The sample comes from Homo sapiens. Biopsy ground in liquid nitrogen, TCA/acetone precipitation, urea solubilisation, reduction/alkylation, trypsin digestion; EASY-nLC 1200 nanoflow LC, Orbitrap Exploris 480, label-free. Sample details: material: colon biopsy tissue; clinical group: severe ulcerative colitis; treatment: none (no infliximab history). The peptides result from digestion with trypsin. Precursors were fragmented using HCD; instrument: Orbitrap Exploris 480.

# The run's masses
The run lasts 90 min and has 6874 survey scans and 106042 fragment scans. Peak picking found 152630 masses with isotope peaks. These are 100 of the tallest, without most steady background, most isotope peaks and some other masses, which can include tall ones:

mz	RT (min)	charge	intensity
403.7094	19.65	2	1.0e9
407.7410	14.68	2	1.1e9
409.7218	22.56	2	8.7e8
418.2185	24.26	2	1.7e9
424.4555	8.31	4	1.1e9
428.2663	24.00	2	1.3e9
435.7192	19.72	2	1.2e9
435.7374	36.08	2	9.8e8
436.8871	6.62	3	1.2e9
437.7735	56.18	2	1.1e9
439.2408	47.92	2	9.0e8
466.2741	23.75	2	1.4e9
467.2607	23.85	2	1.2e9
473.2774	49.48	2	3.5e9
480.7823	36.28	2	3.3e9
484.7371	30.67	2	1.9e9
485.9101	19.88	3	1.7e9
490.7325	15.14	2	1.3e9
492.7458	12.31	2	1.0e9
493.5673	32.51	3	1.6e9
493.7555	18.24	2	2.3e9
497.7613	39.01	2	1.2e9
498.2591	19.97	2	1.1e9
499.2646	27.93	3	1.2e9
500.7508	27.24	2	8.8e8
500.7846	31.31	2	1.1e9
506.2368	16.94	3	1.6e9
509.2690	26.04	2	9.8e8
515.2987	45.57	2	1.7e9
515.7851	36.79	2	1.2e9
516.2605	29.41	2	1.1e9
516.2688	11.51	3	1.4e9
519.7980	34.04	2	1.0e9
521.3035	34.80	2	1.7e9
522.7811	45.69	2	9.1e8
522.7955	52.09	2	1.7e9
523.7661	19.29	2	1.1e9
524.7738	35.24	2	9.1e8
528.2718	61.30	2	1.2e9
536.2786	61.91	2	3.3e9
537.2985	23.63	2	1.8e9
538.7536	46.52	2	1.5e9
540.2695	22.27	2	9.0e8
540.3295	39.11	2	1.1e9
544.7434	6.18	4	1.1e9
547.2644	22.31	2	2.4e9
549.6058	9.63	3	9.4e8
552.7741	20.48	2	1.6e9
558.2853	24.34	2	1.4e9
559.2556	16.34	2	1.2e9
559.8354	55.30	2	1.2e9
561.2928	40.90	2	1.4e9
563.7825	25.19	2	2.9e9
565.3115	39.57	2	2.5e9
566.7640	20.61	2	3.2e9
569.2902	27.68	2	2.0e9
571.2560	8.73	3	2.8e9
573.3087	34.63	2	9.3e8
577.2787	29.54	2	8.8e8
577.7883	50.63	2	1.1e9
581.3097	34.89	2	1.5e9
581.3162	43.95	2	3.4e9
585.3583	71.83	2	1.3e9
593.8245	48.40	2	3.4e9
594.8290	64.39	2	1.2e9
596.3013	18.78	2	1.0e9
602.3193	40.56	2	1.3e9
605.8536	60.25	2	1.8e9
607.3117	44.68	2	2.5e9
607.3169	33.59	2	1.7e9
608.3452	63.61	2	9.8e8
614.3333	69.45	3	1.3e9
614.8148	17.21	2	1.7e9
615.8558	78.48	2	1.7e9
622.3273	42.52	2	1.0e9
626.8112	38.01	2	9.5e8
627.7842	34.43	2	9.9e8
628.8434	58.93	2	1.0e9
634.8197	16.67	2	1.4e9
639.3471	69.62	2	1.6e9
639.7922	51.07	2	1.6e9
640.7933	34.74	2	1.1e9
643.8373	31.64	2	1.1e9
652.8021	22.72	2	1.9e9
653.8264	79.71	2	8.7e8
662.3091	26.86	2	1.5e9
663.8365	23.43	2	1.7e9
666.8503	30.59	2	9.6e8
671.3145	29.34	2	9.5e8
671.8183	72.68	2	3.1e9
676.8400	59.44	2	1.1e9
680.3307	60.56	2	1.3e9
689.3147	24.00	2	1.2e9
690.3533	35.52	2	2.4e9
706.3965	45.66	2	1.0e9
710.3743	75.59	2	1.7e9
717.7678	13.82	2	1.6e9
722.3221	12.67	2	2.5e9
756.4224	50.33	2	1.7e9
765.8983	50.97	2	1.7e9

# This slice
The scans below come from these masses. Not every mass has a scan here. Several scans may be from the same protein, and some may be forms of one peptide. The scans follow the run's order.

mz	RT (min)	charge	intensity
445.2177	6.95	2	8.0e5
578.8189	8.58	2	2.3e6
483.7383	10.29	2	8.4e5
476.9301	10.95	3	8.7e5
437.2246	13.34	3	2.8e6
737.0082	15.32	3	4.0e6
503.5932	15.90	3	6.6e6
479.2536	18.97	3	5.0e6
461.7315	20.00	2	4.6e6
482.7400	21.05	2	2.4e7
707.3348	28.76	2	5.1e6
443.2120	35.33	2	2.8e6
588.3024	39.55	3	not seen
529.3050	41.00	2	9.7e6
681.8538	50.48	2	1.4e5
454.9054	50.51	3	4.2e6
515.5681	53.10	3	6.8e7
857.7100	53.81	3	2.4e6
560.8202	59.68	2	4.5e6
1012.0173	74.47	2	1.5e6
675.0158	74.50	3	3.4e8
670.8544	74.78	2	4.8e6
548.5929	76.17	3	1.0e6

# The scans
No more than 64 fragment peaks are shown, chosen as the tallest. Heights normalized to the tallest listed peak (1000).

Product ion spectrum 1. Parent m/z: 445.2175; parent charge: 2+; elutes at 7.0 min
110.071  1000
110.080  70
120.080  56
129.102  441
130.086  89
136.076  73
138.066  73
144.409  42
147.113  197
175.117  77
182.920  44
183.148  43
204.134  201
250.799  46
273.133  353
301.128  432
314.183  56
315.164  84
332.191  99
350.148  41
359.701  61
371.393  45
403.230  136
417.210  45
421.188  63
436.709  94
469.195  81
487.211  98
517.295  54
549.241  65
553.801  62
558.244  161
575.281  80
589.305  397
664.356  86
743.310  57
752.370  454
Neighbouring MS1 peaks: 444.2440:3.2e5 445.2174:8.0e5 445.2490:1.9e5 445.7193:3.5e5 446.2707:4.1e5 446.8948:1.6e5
Sequence: HYWAQGK 99%
Source protein: CD27 antigen (CD27, P26842)
Labelled peaks: 110.071 [H immonium]; 129.102 [y1-18]; 130.086 [y1-17]; 136.076 [Y immonium]; 147.113 [y1]; 204.134 [y2]; 273.133 [a2]; 301.128 [b2]; 314.183 [y3-18]; 315.164 [y3-17]; 332.191 [y3]; 350.148 [int(YW)]; 403.230 [y4]; 421.188 [int(YWA)]; 436.709 [prec-17(2+)]; 469.195 [b3-18]; 487.211 [b3]; 549.241 [int(YWAQ)]; 558.244 [b4]; 589.305 [y5]; 752.370 [y6]

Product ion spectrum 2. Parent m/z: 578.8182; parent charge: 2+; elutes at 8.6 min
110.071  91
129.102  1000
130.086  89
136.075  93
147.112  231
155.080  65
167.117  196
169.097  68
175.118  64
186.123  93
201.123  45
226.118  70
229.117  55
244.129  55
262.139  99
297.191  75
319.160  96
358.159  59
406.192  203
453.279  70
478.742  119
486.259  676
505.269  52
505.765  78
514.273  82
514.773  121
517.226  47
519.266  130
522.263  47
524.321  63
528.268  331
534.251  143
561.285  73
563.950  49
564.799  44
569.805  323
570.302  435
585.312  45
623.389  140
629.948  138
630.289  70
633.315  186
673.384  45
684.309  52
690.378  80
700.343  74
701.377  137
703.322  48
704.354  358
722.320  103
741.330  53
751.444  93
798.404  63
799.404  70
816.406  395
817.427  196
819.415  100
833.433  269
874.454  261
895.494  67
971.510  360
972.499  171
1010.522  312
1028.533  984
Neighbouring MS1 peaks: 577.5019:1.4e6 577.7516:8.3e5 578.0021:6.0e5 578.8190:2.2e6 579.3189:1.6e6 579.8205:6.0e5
Sequence: KGPGLAVQSGDK 99%
Source protein: RNA-binding protein 14 (RBM14, Q96PK6)
Labelled peaks: 129.102 [y1-18]; 130.086 [y1-17]; 147.112 [y1]; 155.080 [int(GP)]; 169.097 [b2-17]; 186.123 [b2]; 244.129 [y2-18]; 262.139 [y2]; 319.160 [y3]; 406.192 [y4]; 453.279 [b5]; 486.259 [y10(2+)]; 505.765 [b11(2+)]; 514.773 [y11(2+)]; 517.226 [y5-17]; 524.321 [b6]; 534.251 [y5]; 569.805 [prec-18(2+)]; 570.302 [prec-17(2+)]; 623.389 [b7]; 633.315 [y6]; 704.354 [y7]; 751.444 [b8]; 817.427 [y8]; 874.454 [y9]; 895.494 [b10]; 971.510 [y10]; 1010.522 [b11]; 1028.533 [y11]

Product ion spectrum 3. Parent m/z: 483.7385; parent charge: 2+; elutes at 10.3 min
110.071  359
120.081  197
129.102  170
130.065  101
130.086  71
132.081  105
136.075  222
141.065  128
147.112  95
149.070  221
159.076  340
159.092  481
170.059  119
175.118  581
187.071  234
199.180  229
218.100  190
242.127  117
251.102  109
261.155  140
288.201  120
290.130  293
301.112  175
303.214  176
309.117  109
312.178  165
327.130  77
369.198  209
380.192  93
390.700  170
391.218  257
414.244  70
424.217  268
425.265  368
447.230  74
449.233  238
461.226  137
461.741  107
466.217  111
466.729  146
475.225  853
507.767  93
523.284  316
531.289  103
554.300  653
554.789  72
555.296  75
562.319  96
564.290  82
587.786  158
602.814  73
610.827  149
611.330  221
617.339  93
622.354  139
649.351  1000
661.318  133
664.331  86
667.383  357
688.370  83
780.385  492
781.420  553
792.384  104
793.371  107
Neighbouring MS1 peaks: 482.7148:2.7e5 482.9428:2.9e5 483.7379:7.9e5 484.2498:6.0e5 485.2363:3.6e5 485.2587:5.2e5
Sequence: WMSLHHR 99%
Source protein: Platelet-activating factor acetylhydrolase IB subunit alpha1 (PAFAH1B3, Q15102)
Labelled peaks: 110.071 [H immonium]; 159.092 [W immonium]; 175.118 [y1]; 290.130 [a2]; 312.178 [y2]; 390.700 [y6(2+)]; 449.233 [y3]; 475.225 [prec-17(2+)]; 562.319 [y4]; 649.351 [y5]; 780.385 [y6]

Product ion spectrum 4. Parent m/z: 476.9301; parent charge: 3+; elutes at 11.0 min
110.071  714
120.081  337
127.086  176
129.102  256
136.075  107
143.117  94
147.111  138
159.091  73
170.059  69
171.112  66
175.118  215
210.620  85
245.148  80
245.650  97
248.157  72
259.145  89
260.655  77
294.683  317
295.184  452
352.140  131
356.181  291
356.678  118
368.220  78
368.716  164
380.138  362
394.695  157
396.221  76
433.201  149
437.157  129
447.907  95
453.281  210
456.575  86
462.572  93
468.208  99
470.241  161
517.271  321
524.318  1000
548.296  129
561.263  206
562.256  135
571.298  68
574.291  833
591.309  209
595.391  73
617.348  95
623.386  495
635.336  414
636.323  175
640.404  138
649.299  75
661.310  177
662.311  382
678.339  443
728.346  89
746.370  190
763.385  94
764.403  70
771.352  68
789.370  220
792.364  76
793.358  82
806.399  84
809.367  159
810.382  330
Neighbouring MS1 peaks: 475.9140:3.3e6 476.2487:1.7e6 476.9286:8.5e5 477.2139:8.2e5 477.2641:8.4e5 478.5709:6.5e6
Against scan 2, this peptide measures about 272.15 Da heavier. Recurring here: scan 2's b5, b6, b7 and y1. Shifted by that mass: that scan's y3 to 591.309 (y5 here), y4 to 678.339 (y6 here), y5 to 806.399 (y7 here).
Sequence: KGPGLAVQSGDK[Carbamyl]TK 90%
Source protein: RNA-binding protein 14 (RBM14, Q96PK6)
Labelled peaks: 129.102 [y1-18]; 147.111 [y1]; 248.157 [y2]; 394.695 [y7-18(2+)]; 453.281 [b5]; 524.318 [b6]; 591.309 [y5]; 595.391 [a7]; 623.386 [b7]; 661.310 [y6-17]; 678.339 [y6]; 789.370 [y7-17]; 806.399 [y7]

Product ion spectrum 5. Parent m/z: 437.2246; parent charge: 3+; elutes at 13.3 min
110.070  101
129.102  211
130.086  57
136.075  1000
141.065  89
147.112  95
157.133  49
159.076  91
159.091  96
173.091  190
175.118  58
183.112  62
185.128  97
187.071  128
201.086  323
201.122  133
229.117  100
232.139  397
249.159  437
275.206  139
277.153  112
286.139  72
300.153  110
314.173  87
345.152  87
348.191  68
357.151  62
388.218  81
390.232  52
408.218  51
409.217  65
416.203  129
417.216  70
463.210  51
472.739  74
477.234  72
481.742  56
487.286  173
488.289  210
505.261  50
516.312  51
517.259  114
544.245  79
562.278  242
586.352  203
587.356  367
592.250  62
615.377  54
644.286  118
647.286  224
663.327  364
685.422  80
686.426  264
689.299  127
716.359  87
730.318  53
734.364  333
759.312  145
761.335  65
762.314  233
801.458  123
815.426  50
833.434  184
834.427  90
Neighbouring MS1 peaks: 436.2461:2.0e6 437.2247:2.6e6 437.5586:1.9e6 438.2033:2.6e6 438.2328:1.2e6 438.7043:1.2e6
Sequence: YLAEVATGDDKK 99%
Source protein: 14-3-3 protein sigma (SFN, P31947)
Labelled peaks: 129.102 [y1-18]; 130.086 [y1-17]; 136.075 [Y immonium]; 147.112 [y1]; 249.159 [a2]; 275.206 [y2]; 277.153 [b2]; 300.153 [int(AEV)]; 348.191 [b3]; 390.232 [y3]; 408.218 [y8-18(2+)]; 417.216 [y8(2+)]; 472.739 [y9-18(2+)]; 477.234 [b4]; 481.742 [y9(2+)]; 505.261 [y4]; 517.259 [y10(2+)]; 562.278 [y5]; 663.327 [y6]; 716.359 [y7-18]; 734.364 [y7]; 815.426 [y8-18]; 833.434 [y8]

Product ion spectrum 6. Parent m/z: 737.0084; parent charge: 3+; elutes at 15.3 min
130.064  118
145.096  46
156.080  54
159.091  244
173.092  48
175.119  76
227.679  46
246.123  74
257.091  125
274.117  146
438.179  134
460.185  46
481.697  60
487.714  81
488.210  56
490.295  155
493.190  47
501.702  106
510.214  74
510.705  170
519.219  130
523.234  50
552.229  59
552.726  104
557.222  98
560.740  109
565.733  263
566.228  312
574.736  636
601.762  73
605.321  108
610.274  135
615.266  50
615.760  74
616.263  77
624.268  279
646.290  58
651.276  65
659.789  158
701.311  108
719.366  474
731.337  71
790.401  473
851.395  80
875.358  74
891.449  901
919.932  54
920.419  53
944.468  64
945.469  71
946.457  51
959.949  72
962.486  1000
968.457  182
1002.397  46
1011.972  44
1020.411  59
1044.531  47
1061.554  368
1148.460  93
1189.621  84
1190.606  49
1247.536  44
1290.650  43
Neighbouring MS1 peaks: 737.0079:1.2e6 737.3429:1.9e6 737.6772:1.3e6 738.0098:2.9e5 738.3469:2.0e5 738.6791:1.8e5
Sequence: WSPHHNC[Carbamidomethyl]TQVATANDTTLR 99%
Source protein: EARP and GARP complex-interacting protein 1 (EIPR1, Q53HC9)
Labelled peaks: 145.096 [int(AT-28)]; 159.091 [W immonium]; 173.092 [int(AT)]; 175.119 [y1]; 246.123 [a2]; 274.117 [b2]; 460.185 [b7(2+)]; 490.295 [y4]; 501.702 [b8-18(2+)]; 510.705 [b8(2+)]; 565.733 [b9-18(2+)]; 566.228 [b9-17(2+)]; 574.736 [b9(2+)]; 605.321 [y5]; 615.266 [b10-18(2+)]; 615.760 [b10-17(2+)]; 616.263 [b10-17(2+) iso1]; 624.268 [b10(2+)]; 651.276 [b11-17(2+)]; 659.789 [b11(2+)]; 701.311 [b12-18(2+)]; 719.366 [y6]; 731.337 [prec-17(3+)]; 790.401 [y7]; 851.395 [y15(2+)]; 891.449 [y8]; 919.932 [y16(2+)]; 944.468 [y9-18]; 945.469 [y9-17]; 959.949 [y17-17(2+)]; 962.486 [y9]; 968.457 [y17(2+)]; 1002.397 [b8-18]; 1011.972 [y18(2+)]; 1020.411 [b8]; 1044.531 [y10-17]; 1061.554 [y10]; 1148.460 [b9]; 1189.621 [y11]; 1247.536 [b10]; 1290.650 [y12]

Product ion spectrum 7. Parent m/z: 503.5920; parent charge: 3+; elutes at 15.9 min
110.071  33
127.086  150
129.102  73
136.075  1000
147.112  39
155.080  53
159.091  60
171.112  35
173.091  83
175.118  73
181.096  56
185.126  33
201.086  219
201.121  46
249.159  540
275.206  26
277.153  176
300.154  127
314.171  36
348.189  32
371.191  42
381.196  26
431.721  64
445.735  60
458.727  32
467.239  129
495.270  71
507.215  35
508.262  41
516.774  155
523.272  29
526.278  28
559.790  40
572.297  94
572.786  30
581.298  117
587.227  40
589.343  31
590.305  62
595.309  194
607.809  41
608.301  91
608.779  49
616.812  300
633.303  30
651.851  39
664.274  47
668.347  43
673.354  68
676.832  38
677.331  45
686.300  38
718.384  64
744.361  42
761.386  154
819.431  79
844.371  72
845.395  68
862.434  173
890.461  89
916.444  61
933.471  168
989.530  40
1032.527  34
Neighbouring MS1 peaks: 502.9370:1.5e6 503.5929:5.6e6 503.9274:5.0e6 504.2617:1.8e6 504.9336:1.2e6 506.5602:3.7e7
Sequence: YLAEVATGDDKK[Carbamyl]R 45%; alternatively YLAEVATGDDK[Carbamyl]KR 40%
Localization is not certain.
Source protein: 14-3-3 protein sigma (SFN, P31947)
Labelled peaks (first sequence): 136.075 [Y immonium]; 155.080 [int(AT-18)]; 171.112 [int(VA)]; 173.091 [int(AT)]; 175.118 [y1]; 185.126 [int(LA)]; 201.086 [int(AE)]; 249.159 [a2]; 277.153 [b2]; 300.154 [int(AEV)]; 314.171 [int(LAE)]; 348.189 [b3]; 371.191 [int(AEVA)]; 381.196 [y6(2+)]; 431.721 [y7(2+)]; 458.727 [y8-17(2+)]; 467.239 [y8(2+)]; 508.262 [y9-17(2+)]; 516.774 [y9(2+)]; 572.786 [y10-17(2+)]; 581.298 [y10(2+)]; 589.343 [y4]; 607.809 [y11-18(2+)]; 608.301 [y11-17(2+)]; 616.812 [y11(2+)]; 673.354 [y12(2+)]; 744.361 [y6-17]; 761.386 [y6]; 862.434 [y7]; 916.444 [y8-17]; 933.471 [y8]

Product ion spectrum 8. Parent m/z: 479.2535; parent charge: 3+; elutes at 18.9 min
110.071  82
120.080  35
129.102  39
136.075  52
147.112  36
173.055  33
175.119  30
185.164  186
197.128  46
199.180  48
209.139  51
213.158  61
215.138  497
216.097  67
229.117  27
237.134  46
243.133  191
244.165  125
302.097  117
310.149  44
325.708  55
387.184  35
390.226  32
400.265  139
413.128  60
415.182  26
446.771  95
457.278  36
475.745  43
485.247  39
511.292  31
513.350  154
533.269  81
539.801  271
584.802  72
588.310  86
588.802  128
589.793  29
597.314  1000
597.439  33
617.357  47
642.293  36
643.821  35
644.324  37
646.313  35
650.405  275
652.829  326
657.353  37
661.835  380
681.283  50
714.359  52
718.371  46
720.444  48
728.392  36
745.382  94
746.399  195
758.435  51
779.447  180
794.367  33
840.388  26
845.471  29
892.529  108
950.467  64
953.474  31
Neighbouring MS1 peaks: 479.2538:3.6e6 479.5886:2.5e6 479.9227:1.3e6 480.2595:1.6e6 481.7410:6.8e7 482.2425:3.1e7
Sequence: LEN[Deamidated]GELEHIRPK 99%
Source protein: Platelet-activating factor acetylhydrolase IB subunit alpha1 (PAFAH1B3, Q15102)
Labelled peaks: 110.071 [H immonium]; 129.102 [y1-18]; 147.112 [y1]; 173.055 [int(N[Deamidated]G)]; 215.138 [a2]; 243.133 [b2]; 244.165 [y2]; 302.097 [int(EN[Deamidated]G)]; 325.708 [y5(2+)]; 387.184 [a4]; 390.226 [y6(2+)]; 400.265 [y3]; 415.182 [b4]; 446.771 [y7(2+)]; 511.292 [y8(2+)]; 513.350 [y4]; 539.801 [y9(2+)]; 588.310 [y10-18(2+)]; 588.802 [y10-17(2+)]; 597.314 [y10(2+)]; 650.405 [y5]; 652.829 [y11-18(2+)]; 661.835 [y11(2+)]; 718.371 [prec(2+)]; 779.447 [y6]; 892.529 [y7]

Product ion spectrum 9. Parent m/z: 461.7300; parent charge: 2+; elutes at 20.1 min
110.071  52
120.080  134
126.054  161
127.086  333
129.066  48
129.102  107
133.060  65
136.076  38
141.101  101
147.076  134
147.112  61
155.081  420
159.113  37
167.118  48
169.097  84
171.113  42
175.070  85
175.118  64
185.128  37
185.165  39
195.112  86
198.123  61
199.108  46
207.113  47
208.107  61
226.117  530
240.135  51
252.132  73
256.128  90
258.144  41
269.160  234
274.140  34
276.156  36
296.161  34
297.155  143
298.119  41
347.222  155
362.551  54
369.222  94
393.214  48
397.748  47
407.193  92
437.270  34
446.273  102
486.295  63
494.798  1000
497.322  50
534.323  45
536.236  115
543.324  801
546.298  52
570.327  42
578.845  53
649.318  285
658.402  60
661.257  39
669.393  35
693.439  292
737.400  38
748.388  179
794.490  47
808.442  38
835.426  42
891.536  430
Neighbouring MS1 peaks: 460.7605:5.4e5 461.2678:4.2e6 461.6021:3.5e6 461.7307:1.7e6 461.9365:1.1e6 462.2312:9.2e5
Sequence: SSVLEMEK 90%
Source protein: Protein phosphatase 1 regulatory subunit 12B (PPP1R12B, O60237)
Labelled peaks: 129.102 [y1-18]; 147.076 [a2]; 147.112 [y1]; 175.070 [b2]; 256.128 [b3-18]; 258.144 [y2-18]; 274.140 [b3]; 276.156 [y2]; 407.193 [y3]; 536.236 [y4]; 649.318 [y5]; 748.388 [y6]; 835.426 [y7]
Another precursor seems to contribute: GPAAPPPTPVKPPR [z=3] - 155.081 [b2]; 175.118 [y1]; 226.117 [b3]; 297.155 [b4]; 369.222 [y3]; 693.439 [y6]; 891.536 [y8]

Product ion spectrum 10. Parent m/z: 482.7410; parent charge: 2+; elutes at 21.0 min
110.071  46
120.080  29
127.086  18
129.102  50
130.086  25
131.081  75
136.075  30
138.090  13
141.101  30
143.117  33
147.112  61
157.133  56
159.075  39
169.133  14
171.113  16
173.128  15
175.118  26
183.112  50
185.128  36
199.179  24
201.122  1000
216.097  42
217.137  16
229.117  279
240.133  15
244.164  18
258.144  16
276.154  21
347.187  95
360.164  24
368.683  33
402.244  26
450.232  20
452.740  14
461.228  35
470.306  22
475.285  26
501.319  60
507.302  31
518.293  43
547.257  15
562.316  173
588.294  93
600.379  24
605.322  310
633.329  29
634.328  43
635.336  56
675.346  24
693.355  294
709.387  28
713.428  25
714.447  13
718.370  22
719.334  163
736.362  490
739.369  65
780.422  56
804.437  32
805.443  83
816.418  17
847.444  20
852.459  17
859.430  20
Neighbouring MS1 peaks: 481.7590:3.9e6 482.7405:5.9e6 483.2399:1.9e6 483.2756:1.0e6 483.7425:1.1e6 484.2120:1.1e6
Sequence: DLMSK[Carbamyl]AEK 90%
Source protein: Phosphoglycerate kinase 1 (PGK1, P00558)
Labelled peaks: 129.102 [y1-18]; 130.086 [y1-17]; 147.112 [y1]; 201.122 [a2]; 229.117 [b2]; 258.144 [y2-18]; 276.154 [y2]; 347.187 [y3]; 368.683 [y6(2+)]; 518.293 [y4]; 588.294 [y5-17]; 605.322 [y5]; 719.334 [y6-17]; 736.362 [y6]

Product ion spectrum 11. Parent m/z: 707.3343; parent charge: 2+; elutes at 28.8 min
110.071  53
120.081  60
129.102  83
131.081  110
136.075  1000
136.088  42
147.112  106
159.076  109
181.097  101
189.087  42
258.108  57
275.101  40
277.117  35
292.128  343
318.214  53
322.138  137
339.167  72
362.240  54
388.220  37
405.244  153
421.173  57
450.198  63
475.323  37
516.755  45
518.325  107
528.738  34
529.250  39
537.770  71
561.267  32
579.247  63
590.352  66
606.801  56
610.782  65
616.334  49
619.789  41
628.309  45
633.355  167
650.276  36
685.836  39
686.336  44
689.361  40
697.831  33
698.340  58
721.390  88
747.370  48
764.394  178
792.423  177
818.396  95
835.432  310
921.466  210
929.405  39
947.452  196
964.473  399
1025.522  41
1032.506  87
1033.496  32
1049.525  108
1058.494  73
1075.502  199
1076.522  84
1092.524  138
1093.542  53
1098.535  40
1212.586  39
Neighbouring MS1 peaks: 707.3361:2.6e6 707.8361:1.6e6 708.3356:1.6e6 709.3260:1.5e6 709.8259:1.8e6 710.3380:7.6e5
Sequence: SAYQEAMDISK[Carbamyl]K 90%
Source protein: 14-3-3 protein sigma (SFN, P31947)
Labelled peaks: 129.102 [y1-18]; 131.081 [a2]; 136.075 [Y immonium]; 147.112 [y1]; 159.076 [b2]; 258.108 [int(QE)]; 292.128 [int(YQ)]; 318.214 [y2]; 322.138 [b3]; 388.220 [y3-17]; 405.244 [y3]; 421.173 [int(YQE)]; 450.198 [b4]; 518.325 [y4]; 537.770 [y9-18(2+)]; 616.334 [y5-17]; 619.789 [y10-17(2+)]; 633.355 [y5]; 650.276 [b6]; 747.370 [y6-17]; 764.394 [y6]; 818.396 [y7-17]; 835.432 [y7]; 947.452 [y8-17]; 964.473 [y8]; 1075.502 [y9-17]; 1092.524 [y9]

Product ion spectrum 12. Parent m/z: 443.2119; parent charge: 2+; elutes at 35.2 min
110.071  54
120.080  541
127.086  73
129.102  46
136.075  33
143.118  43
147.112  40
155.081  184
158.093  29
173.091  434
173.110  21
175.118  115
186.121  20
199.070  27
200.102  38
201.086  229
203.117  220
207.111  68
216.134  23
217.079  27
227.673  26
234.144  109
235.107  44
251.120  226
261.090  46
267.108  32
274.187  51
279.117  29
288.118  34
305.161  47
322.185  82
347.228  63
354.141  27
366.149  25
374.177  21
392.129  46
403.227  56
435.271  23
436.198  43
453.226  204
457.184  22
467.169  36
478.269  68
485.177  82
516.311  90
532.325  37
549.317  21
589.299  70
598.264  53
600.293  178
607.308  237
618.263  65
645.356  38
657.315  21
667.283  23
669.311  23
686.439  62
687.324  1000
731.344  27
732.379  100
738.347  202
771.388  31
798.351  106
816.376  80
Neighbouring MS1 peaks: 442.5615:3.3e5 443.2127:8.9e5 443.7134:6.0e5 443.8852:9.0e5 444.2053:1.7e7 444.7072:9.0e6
Sequence: FMEMLSK 99%
Source protein: AP-1 complex subunit beta-1 (AP1B1, Q10567)
Labelled peaks: 120.080 [F immonium]; 129.102 [y1-18]; 147.112 [y1]; 216.134 [y2-18]; 234.144 [y2]; 251.120 [a2]; 279.117 [b2]; 347.228 [y3]; 392.129 [int(MEM)]; 478.269 [y4]; 589.299 [y5-18]; 607.308 [y5]; 738.347 [y6]
Another precursor seems to contribute: HESMISELEVR [z=3] - 175.118 [y1]; 267.108 [b2]; 274.187 [y2]; 354.141 [b3]; 403.227 [y3]; 485.177 [b4]; 516.311 [y4]; 598.264 [b5]; 645.356 [y5]

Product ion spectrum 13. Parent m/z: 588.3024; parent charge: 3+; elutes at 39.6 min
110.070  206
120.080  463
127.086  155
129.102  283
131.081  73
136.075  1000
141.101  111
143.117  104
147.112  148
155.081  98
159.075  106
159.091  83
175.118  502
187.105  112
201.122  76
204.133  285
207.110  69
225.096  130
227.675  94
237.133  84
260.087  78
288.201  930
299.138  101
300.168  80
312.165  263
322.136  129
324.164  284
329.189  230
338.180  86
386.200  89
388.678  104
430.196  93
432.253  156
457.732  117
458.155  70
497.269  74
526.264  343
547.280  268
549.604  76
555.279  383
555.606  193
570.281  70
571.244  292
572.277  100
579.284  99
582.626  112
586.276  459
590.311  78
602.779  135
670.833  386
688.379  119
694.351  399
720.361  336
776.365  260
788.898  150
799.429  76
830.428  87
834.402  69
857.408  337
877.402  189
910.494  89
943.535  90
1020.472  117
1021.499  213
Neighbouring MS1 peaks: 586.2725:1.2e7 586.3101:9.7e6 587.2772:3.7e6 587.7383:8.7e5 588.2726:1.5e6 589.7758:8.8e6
Sequence: VSHVSTGGGASLELLEGK + a sodium ion in place of a proton (+21.982 Da) (site open) 40%
Source protein: Phosphoglycerate kinase 1 (PGK1, P00558) (or a close relative), if the peptide is right
Labelled peaks: 110.070 [H immonium]; 129.102 [y1-18]; 147.112 [y1]; 187.105 [b2]; 204.133 [y2]; 324.164 [b3]; 526.264 [y16(3+)]; 555.279 [y17(3+)]; 582.626 [prec-17(3+)]; 602.779 [b13(2+)]; 670.833 [y14(2+)]; 720.361 [y15(2+)]; 788.898 [y16(2+)]

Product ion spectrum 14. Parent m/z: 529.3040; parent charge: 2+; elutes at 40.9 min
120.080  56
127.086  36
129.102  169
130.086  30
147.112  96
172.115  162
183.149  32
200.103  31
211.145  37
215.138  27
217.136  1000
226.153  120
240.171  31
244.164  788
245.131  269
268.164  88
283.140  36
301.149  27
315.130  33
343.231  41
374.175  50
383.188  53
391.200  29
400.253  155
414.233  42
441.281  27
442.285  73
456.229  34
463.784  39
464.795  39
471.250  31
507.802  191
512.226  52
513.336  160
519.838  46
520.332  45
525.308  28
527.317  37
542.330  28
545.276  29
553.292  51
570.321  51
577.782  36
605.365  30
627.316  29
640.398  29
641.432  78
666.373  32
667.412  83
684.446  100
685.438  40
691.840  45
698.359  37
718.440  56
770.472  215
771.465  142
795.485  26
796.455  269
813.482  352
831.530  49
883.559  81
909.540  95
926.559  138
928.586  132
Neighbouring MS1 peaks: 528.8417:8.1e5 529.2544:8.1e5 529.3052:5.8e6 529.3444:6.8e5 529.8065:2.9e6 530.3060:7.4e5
Sequence: MLEK[Carbamyl]LGVPK 90%
Source protein: Allograft inflammatory factor 1 (AIF1, P55008)
Labelled peaks: 129.102 [y1-18]; 130.086 [y1-17]; 147.112 [y1]; 217.136 [a2]; 226.153 [y2-18]; 244.164 [y2]; 245.131 [b2]; 283.140 [int(EK[Carbamyl]-18)]; 301.149 [int(EK[Carbamyl])]; 343.231 [y3]; 374.175 [b3]; 400.253 [y4]; 414.233 [int(LEK[Carbamyl])]; 441.281 [int(K[Carbamyl]LGV)]; 463.784 [y8(2+)]; 471.250 [int(EK[Carbamyl]LG)]; 513.336 [y5]; 527.317 [int(LEK[Carbamyl]L)]; 545.276 [b4]; 667.412 [y6-17]; 684.446 [y6]; 698.359 [b6-17]; 796.455 [y7-17]; 813.482 [y7]; 909.540 [y8-17]; 926.559 [y8]

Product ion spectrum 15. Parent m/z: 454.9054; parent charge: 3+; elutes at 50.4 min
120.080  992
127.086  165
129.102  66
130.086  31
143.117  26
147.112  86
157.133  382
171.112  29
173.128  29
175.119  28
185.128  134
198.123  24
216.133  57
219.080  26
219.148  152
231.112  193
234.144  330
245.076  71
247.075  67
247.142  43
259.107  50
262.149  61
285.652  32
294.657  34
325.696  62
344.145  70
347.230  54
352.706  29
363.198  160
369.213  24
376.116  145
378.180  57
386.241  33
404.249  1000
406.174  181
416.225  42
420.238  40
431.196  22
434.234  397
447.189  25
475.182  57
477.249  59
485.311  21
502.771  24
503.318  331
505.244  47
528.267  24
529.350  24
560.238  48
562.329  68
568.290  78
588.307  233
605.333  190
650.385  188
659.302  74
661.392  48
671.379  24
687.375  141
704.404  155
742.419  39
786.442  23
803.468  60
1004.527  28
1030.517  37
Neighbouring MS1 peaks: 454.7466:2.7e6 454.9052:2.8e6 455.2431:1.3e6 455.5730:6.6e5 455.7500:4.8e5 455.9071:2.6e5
Sequence: ALMDEVVK[Carbamyl]ATSR 90%
Source protein: Phosphoglycerate kinase 1 (PGK1, P00558)
Labelled peaks: 157.133 [a2]; 175.119 [y1]; 185.128 [b2]; 262.149 [y2]; 294.657 [y5-17(2+)]; 344.145 [int(DEV)]; 352.706 [y6(2+)]; 363.198 [y3]; 376.116 [int(MDE)]; 416.225 [y4-18]; 431.196 [b4]; 434.234 [y4]; 475.182 [int(MDEV)]; 560.238 [b5]; 588.307 [y5-17]; 605.333 [y5]; 659.302 [b6]; 687.375 [y6-17]; 704.404 [y6]; 786.442 [y7-17]; 803.468 [y7]; 1030.517 [y9-17]

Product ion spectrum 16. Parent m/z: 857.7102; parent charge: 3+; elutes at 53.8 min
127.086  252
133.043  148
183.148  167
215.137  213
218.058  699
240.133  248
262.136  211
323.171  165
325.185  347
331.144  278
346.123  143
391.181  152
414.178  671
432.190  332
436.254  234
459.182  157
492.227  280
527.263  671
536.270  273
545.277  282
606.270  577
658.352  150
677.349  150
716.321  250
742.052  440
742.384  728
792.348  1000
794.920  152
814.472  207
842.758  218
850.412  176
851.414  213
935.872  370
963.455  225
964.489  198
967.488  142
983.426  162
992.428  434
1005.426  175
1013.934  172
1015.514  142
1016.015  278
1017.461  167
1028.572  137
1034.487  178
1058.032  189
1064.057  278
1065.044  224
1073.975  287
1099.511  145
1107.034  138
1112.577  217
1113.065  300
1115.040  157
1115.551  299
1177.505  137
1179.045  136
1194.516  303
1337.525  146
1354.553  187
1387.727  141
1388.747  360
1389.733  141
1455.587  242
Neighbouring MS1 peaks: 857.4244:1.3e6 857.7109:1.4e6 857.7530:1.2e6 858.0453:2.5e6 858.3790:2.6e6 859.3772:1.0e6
Sequence: GC[Carbamidomethyl]ITIIGGGDTATC[Carbamidomethyl]C[Carbamidomethyl]AK[Carbamyl]WNTEDK 90%
Source protein: Phosphoglycerate kinase 1 (PGK1, P00558)
Labelled peaks: 133.043 [C(cam) immonium]; 215.137 [int(IT)]; 218.058 [b2]; 262.136 [y2]; 331.144 [b3]; 346.123 [int(TED)]; 391.181 [y3]; 414.178 [b4-18]; 432.190 [b4]; 492.227 [y4]; 527.263 [b5-18]; 545.277 [b5]; 606.270 [y5]; 658.352 [b6]; 792.348 [y6]; 963.455 [y7]; 983.426 [b18(2+)]; 1005.426 [y18-17(2+)]; 1013.934 [y18(2+)]; 1017.461 [y8-17]; 1034.487 [y8]; 1177.505 [y9-17]; 1194.516 [y9]; 1337.525 [y10-17]; 1354.553 [y10]; 1455.587 [y11]

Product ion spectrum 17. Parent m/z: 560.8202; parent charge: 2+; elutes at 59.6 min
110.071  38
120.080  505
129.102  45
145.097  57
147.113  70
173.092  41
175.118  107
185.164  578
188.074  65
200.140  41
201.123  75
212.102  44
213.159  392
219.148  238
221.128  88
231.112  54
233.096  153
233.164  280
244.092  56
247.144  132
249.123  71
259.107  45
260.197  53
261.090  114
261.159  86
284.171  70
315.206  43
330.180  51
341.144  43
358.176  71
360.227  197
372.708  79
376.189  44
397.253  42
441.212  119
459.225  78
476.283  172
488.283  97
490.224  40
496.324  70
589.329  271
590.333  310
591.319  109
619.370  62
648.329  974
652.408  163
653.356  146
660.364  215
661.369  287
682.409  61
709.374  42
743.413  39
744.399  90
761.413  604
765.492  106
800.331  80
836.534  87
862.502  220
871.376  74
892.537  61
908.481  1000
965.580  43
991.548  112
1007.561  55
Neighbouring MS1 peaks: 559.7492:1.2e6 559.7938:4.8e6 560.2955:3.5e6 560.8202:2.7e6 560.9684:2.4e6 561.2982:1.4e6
Sequence: LVFIGDTLSR 99%
Source protein: Breast cancer anti-estrogen resistance protein 1 (BCAR1, P56945)
Labelled peaks: 120.080 [F immonium]; 175.118 [y1]; 185.164 [a2]; 201.123 [int(LS)]; 213.159 [b2]; 233.164 [int(FI-28)]; 261.159 [int(FI)]; 360.227 [b3]; 476.283 [y4]; 648.329 [y6]; 761.413 [y7]; 908.481 [y8]; 1007.561 [y9]
Another precursor seems to contribute: VFEPNEEALGVVLHK [z=3] - 147.113 [y1]; 247.144 [b2]; 284.171 [y2]; 376.189 [b3]; 397.253 [y3]; 496.324 [y4]; 652.408 [y6]; 765.492 [y7]; 836.534 [y8]; 965.580 [y9]

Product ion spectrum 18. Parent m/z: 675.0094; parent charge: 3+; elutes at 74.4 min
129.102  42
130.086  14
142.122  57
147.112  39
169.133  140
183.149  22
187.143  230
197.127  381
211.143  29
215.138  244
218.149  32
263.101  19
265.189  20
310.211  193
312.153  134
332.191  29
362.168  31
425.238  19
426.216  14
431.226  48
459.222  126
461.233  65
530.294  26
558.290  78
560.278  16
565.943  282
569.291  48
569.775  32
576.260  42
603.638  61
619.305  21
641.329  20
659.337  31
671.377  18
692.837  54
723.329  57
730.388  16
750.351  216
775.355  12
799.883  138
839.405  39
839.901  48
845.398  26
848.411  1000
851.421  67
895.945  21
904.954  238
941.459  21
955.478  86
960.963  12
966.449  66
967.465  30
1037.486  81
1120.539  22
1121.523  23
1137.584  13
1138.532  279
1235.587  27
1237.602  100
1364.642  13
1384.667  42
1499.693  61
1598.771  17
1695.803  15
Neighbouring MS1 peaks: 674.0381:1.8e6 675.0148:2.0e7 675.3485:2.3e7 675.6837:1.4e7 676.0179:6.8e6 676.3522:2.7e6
Sequence: ITLPVDFVTADKFDENAK 90%
Source protein: Phosphoglycerate kinase 1 (PGK1, P00558)
Labelled peaks: 129.102 [y1-18]; 130.086 [y1-17]; 147.112 [y1]; 183.149 [int(LP-28)]; 187.143 [a2]; 197.127 [b2-18]; 211.143 [int(LP)]; 215.138 [b2]; 218.149 [y2]; 263.101 [int(DF)]; 310.211 [b3-18]; 312.153 [int(PVD)]; 332.191 [y3]; 362.168 [y6(2+)]; 425.238 [int(LPVD)]; 426.216 [y7(2+)]; 459.222 [int(PVDF)]; 461.233 [y4]; 558.290 [int(PVDFV)]; 565.943 [y15(3+)]; 569.775 [y10(2+)]; 576.260 [y5]; 603.638 [y16(3+)]; 619.305 [y11(2+)]; 659.337 [int(PVDFVT)]; 692.837 [y12(2+)]; 723.329 [y6]; 750.351 [y13(2+)]; 799.883 [y14(2+)]; 839.405 [y15-18(2+)]; 839.901 [y15-17(2+)]; 848.411 [y15(2+)]; 851.421 [y7]; 895.945 [y16-18(2+)]; 904.954 [y16(2+)]; 955.478 [y17(2+)]; 966.449 [y8]; 1037.486 [y9]; 1138.532 [y10]; 1237.602 [y11]; 1384.667 [y12]; 1499.693 [y13]; 1598.771 [y14]; 1695.803 [y15]

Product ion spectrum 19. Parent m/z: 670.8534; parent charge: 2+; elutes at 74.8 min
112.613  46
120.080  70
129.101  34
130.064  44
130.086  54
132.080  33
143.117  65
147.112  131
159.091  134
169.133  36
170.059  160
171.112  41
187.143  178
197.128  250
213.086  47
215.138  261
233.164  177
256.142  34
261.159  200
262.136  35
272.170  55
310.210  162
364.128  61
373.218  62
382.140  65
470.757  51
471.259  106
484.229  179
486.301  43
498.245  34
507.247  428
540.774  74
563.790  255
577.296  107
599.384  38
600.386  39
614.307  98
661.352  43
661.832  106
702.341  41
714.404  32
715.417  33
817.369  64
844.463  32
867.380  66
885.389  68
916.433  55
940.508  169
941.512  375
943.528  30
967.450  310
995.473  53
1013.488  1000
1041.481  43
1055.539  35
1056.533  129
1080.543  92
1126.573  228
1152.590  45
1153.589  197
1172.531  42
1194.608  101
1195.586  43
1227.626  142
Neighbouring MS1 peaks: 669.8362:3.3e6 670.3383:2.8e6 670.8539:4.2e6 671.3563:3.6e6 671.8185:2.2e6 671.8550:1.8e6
Against scan 18, the neutral mass is about 682.31 Da lighter. Shared peaks include scan 18's b2 and y1. Moved by the same mass, divided by the ion's charge: scan 18's y13 to 817.369 (y7 here), y15 to 1013.488 (y9 here), y15(2+) to 507.247 (y9(2+) here), y16(2+) to 563.790 (y10(2+) here), y17(2+) to 614.307 (y11(2+) here).
Sequence: ITLPVDFVTADK + a sodium ion in place of a proton (+21.982 Da) (site open) 90%
Source protein: Phosphoglycerate kinase 1 (PGK1, P00558)
Labelled peaks: 120.080 [F immonium]; 129.101 [y1-18]; 130.086 [y1-17]; 147.112 [y1]; 187.143 [a2]; 197.128 [b2-18]; 215.138 [b2]; 262.136 [y2]; 310.210 [b3-18]; 498.245 [y9-18(2+)]; 507.247 [y9(2+)]; 563.790 [y10(2+)]; 614.307 [y11(2+)]; 661.352 [b6]; 817.369 [y7]; 916.433 [y8]; 995.473 [y9-18]; 1013.488 [y9]; 1126.573 [y10]; 1194.608 [b11]; 1227.626 [y11]

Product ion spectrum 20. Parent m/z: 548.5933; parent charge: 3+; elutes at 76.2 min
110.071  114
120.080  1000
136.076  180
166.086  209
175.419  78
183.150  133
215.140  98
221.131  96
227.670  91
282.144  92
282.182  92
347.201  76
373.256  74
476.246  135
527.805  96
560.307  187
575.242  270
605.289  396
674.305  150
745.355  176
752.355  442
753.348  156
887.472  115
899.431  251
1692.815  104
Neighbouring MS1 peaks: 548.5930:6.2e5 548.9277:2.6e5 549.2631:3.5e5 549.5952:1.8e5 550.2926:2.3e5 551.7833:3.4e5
Sequence: PDYGAAVAFFEETAR 99%
Source protein: Aminoacylase-1 (ACY1, Q03154)
Labelled peaks: 120.080 [F immonium]; 136.076 [Y immonium]; 347.201 [y3]; 476.246 [y4]; 575.242 [b6]; 605.289 [y5]; 674.305 [b7]; 745.355 [b8]; 752.355 [y6]; 899.431 [y7]

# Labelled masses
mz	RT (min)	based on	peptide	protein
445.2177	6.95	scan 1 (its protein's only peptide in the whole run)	HYWAQGK	CD27 (rests on one peptide)
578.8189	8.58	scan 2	KGPGLAVQSGDK	RBM14
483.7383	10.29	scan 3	WMSLHHR	PAFAH1B3
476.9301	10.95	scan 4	KGPGLAVQSGDK[Carbamyl]TK	RBM14
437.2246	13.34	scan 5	YLAEVATGDDKK	SFN
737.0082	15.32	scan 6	WSPHHNC[Carbamidomethyl]TQVATANDTTLR	EIPR1
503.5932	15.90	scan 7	YLAEVATGDDKK[Carbamyl]R (site uncertain)	SFN
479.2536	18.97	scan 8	LEN[Deamidated]GELEHIRPK	PAFAH1B3
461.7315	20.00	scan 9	SSVLEMEK	PPP1R12B
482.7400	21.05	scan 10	DLMSK[Carbamyl]AEK	PGK1
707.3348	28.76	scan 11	SAYQEAMDISK[Carbamyl]K	SFN
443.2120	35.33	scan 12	FMEMLSK	AP1B1
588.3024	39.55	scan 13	VSHVSTGGGASLELLEGK with a sodium ion in place of a proton (+21.982 Da); the site is not settled (only a guess)	PGK1 (or a close relative), if the peptide is right
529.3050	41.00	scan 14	MLEK[Carbamyl]LGVPK	AIF1
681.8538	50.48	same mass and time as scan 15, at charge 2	ALMDEVVK[Carbamyl]ATSR	PGK1
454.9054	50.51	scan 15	ALMDEVVK[Carbamyl]ATSR	PGK1
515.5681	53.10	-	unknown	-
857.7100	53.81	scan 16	GC[Carbamidomethyl]ITIIGGGDTATC[Carbamidomethyl]C[Carbamidomethyl]AK[Carbamyl]WNTEDK	PGK1
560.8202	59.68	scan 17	LVFIGDTLSR	BCAR1
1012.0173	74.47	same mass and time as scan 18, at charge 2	ITLPVDFVTADKFDENAK	PGK1
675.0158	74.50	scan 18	ITLPVDFVTADKFDENAK	PGK1
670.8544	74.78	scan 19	ITLPVDFVTADK with a sodium ion in place of a proton (+21.982 Da) (unlocalised)	PGK1
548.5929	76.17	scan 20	PDYGAAVAFFEETAR	ACY1

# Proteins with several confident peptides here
- Scans 2 and 4: 2 peptides of RNA-binding protein 14 (RBM14, Q96PK6). These scans cover residues 153-166 of its 669 residues.
- Scans 3 and 8: 2 peptides of Platelet-activating factor acetylhydrolase IB subunit alpha1 (PAFAH1B3, Q15102). These scans cover residues 23-29 and 84-95 of its 231 residues.
- Scans 5, 7 and 11: 3 peptides of 14-3-3 protein sigma (SFN, P31947). These scans cover residues 130-142 and 149-160 of its 248 residues.
- Scans 10, 15, 16, 18 and 19: 5 peptides of Phosphoglycerate kinase 1 (PGK1, P00558). These scans cover residues 268-275, 280-297 and 354-388 of its 417 residues. Scan 13 may belong here too.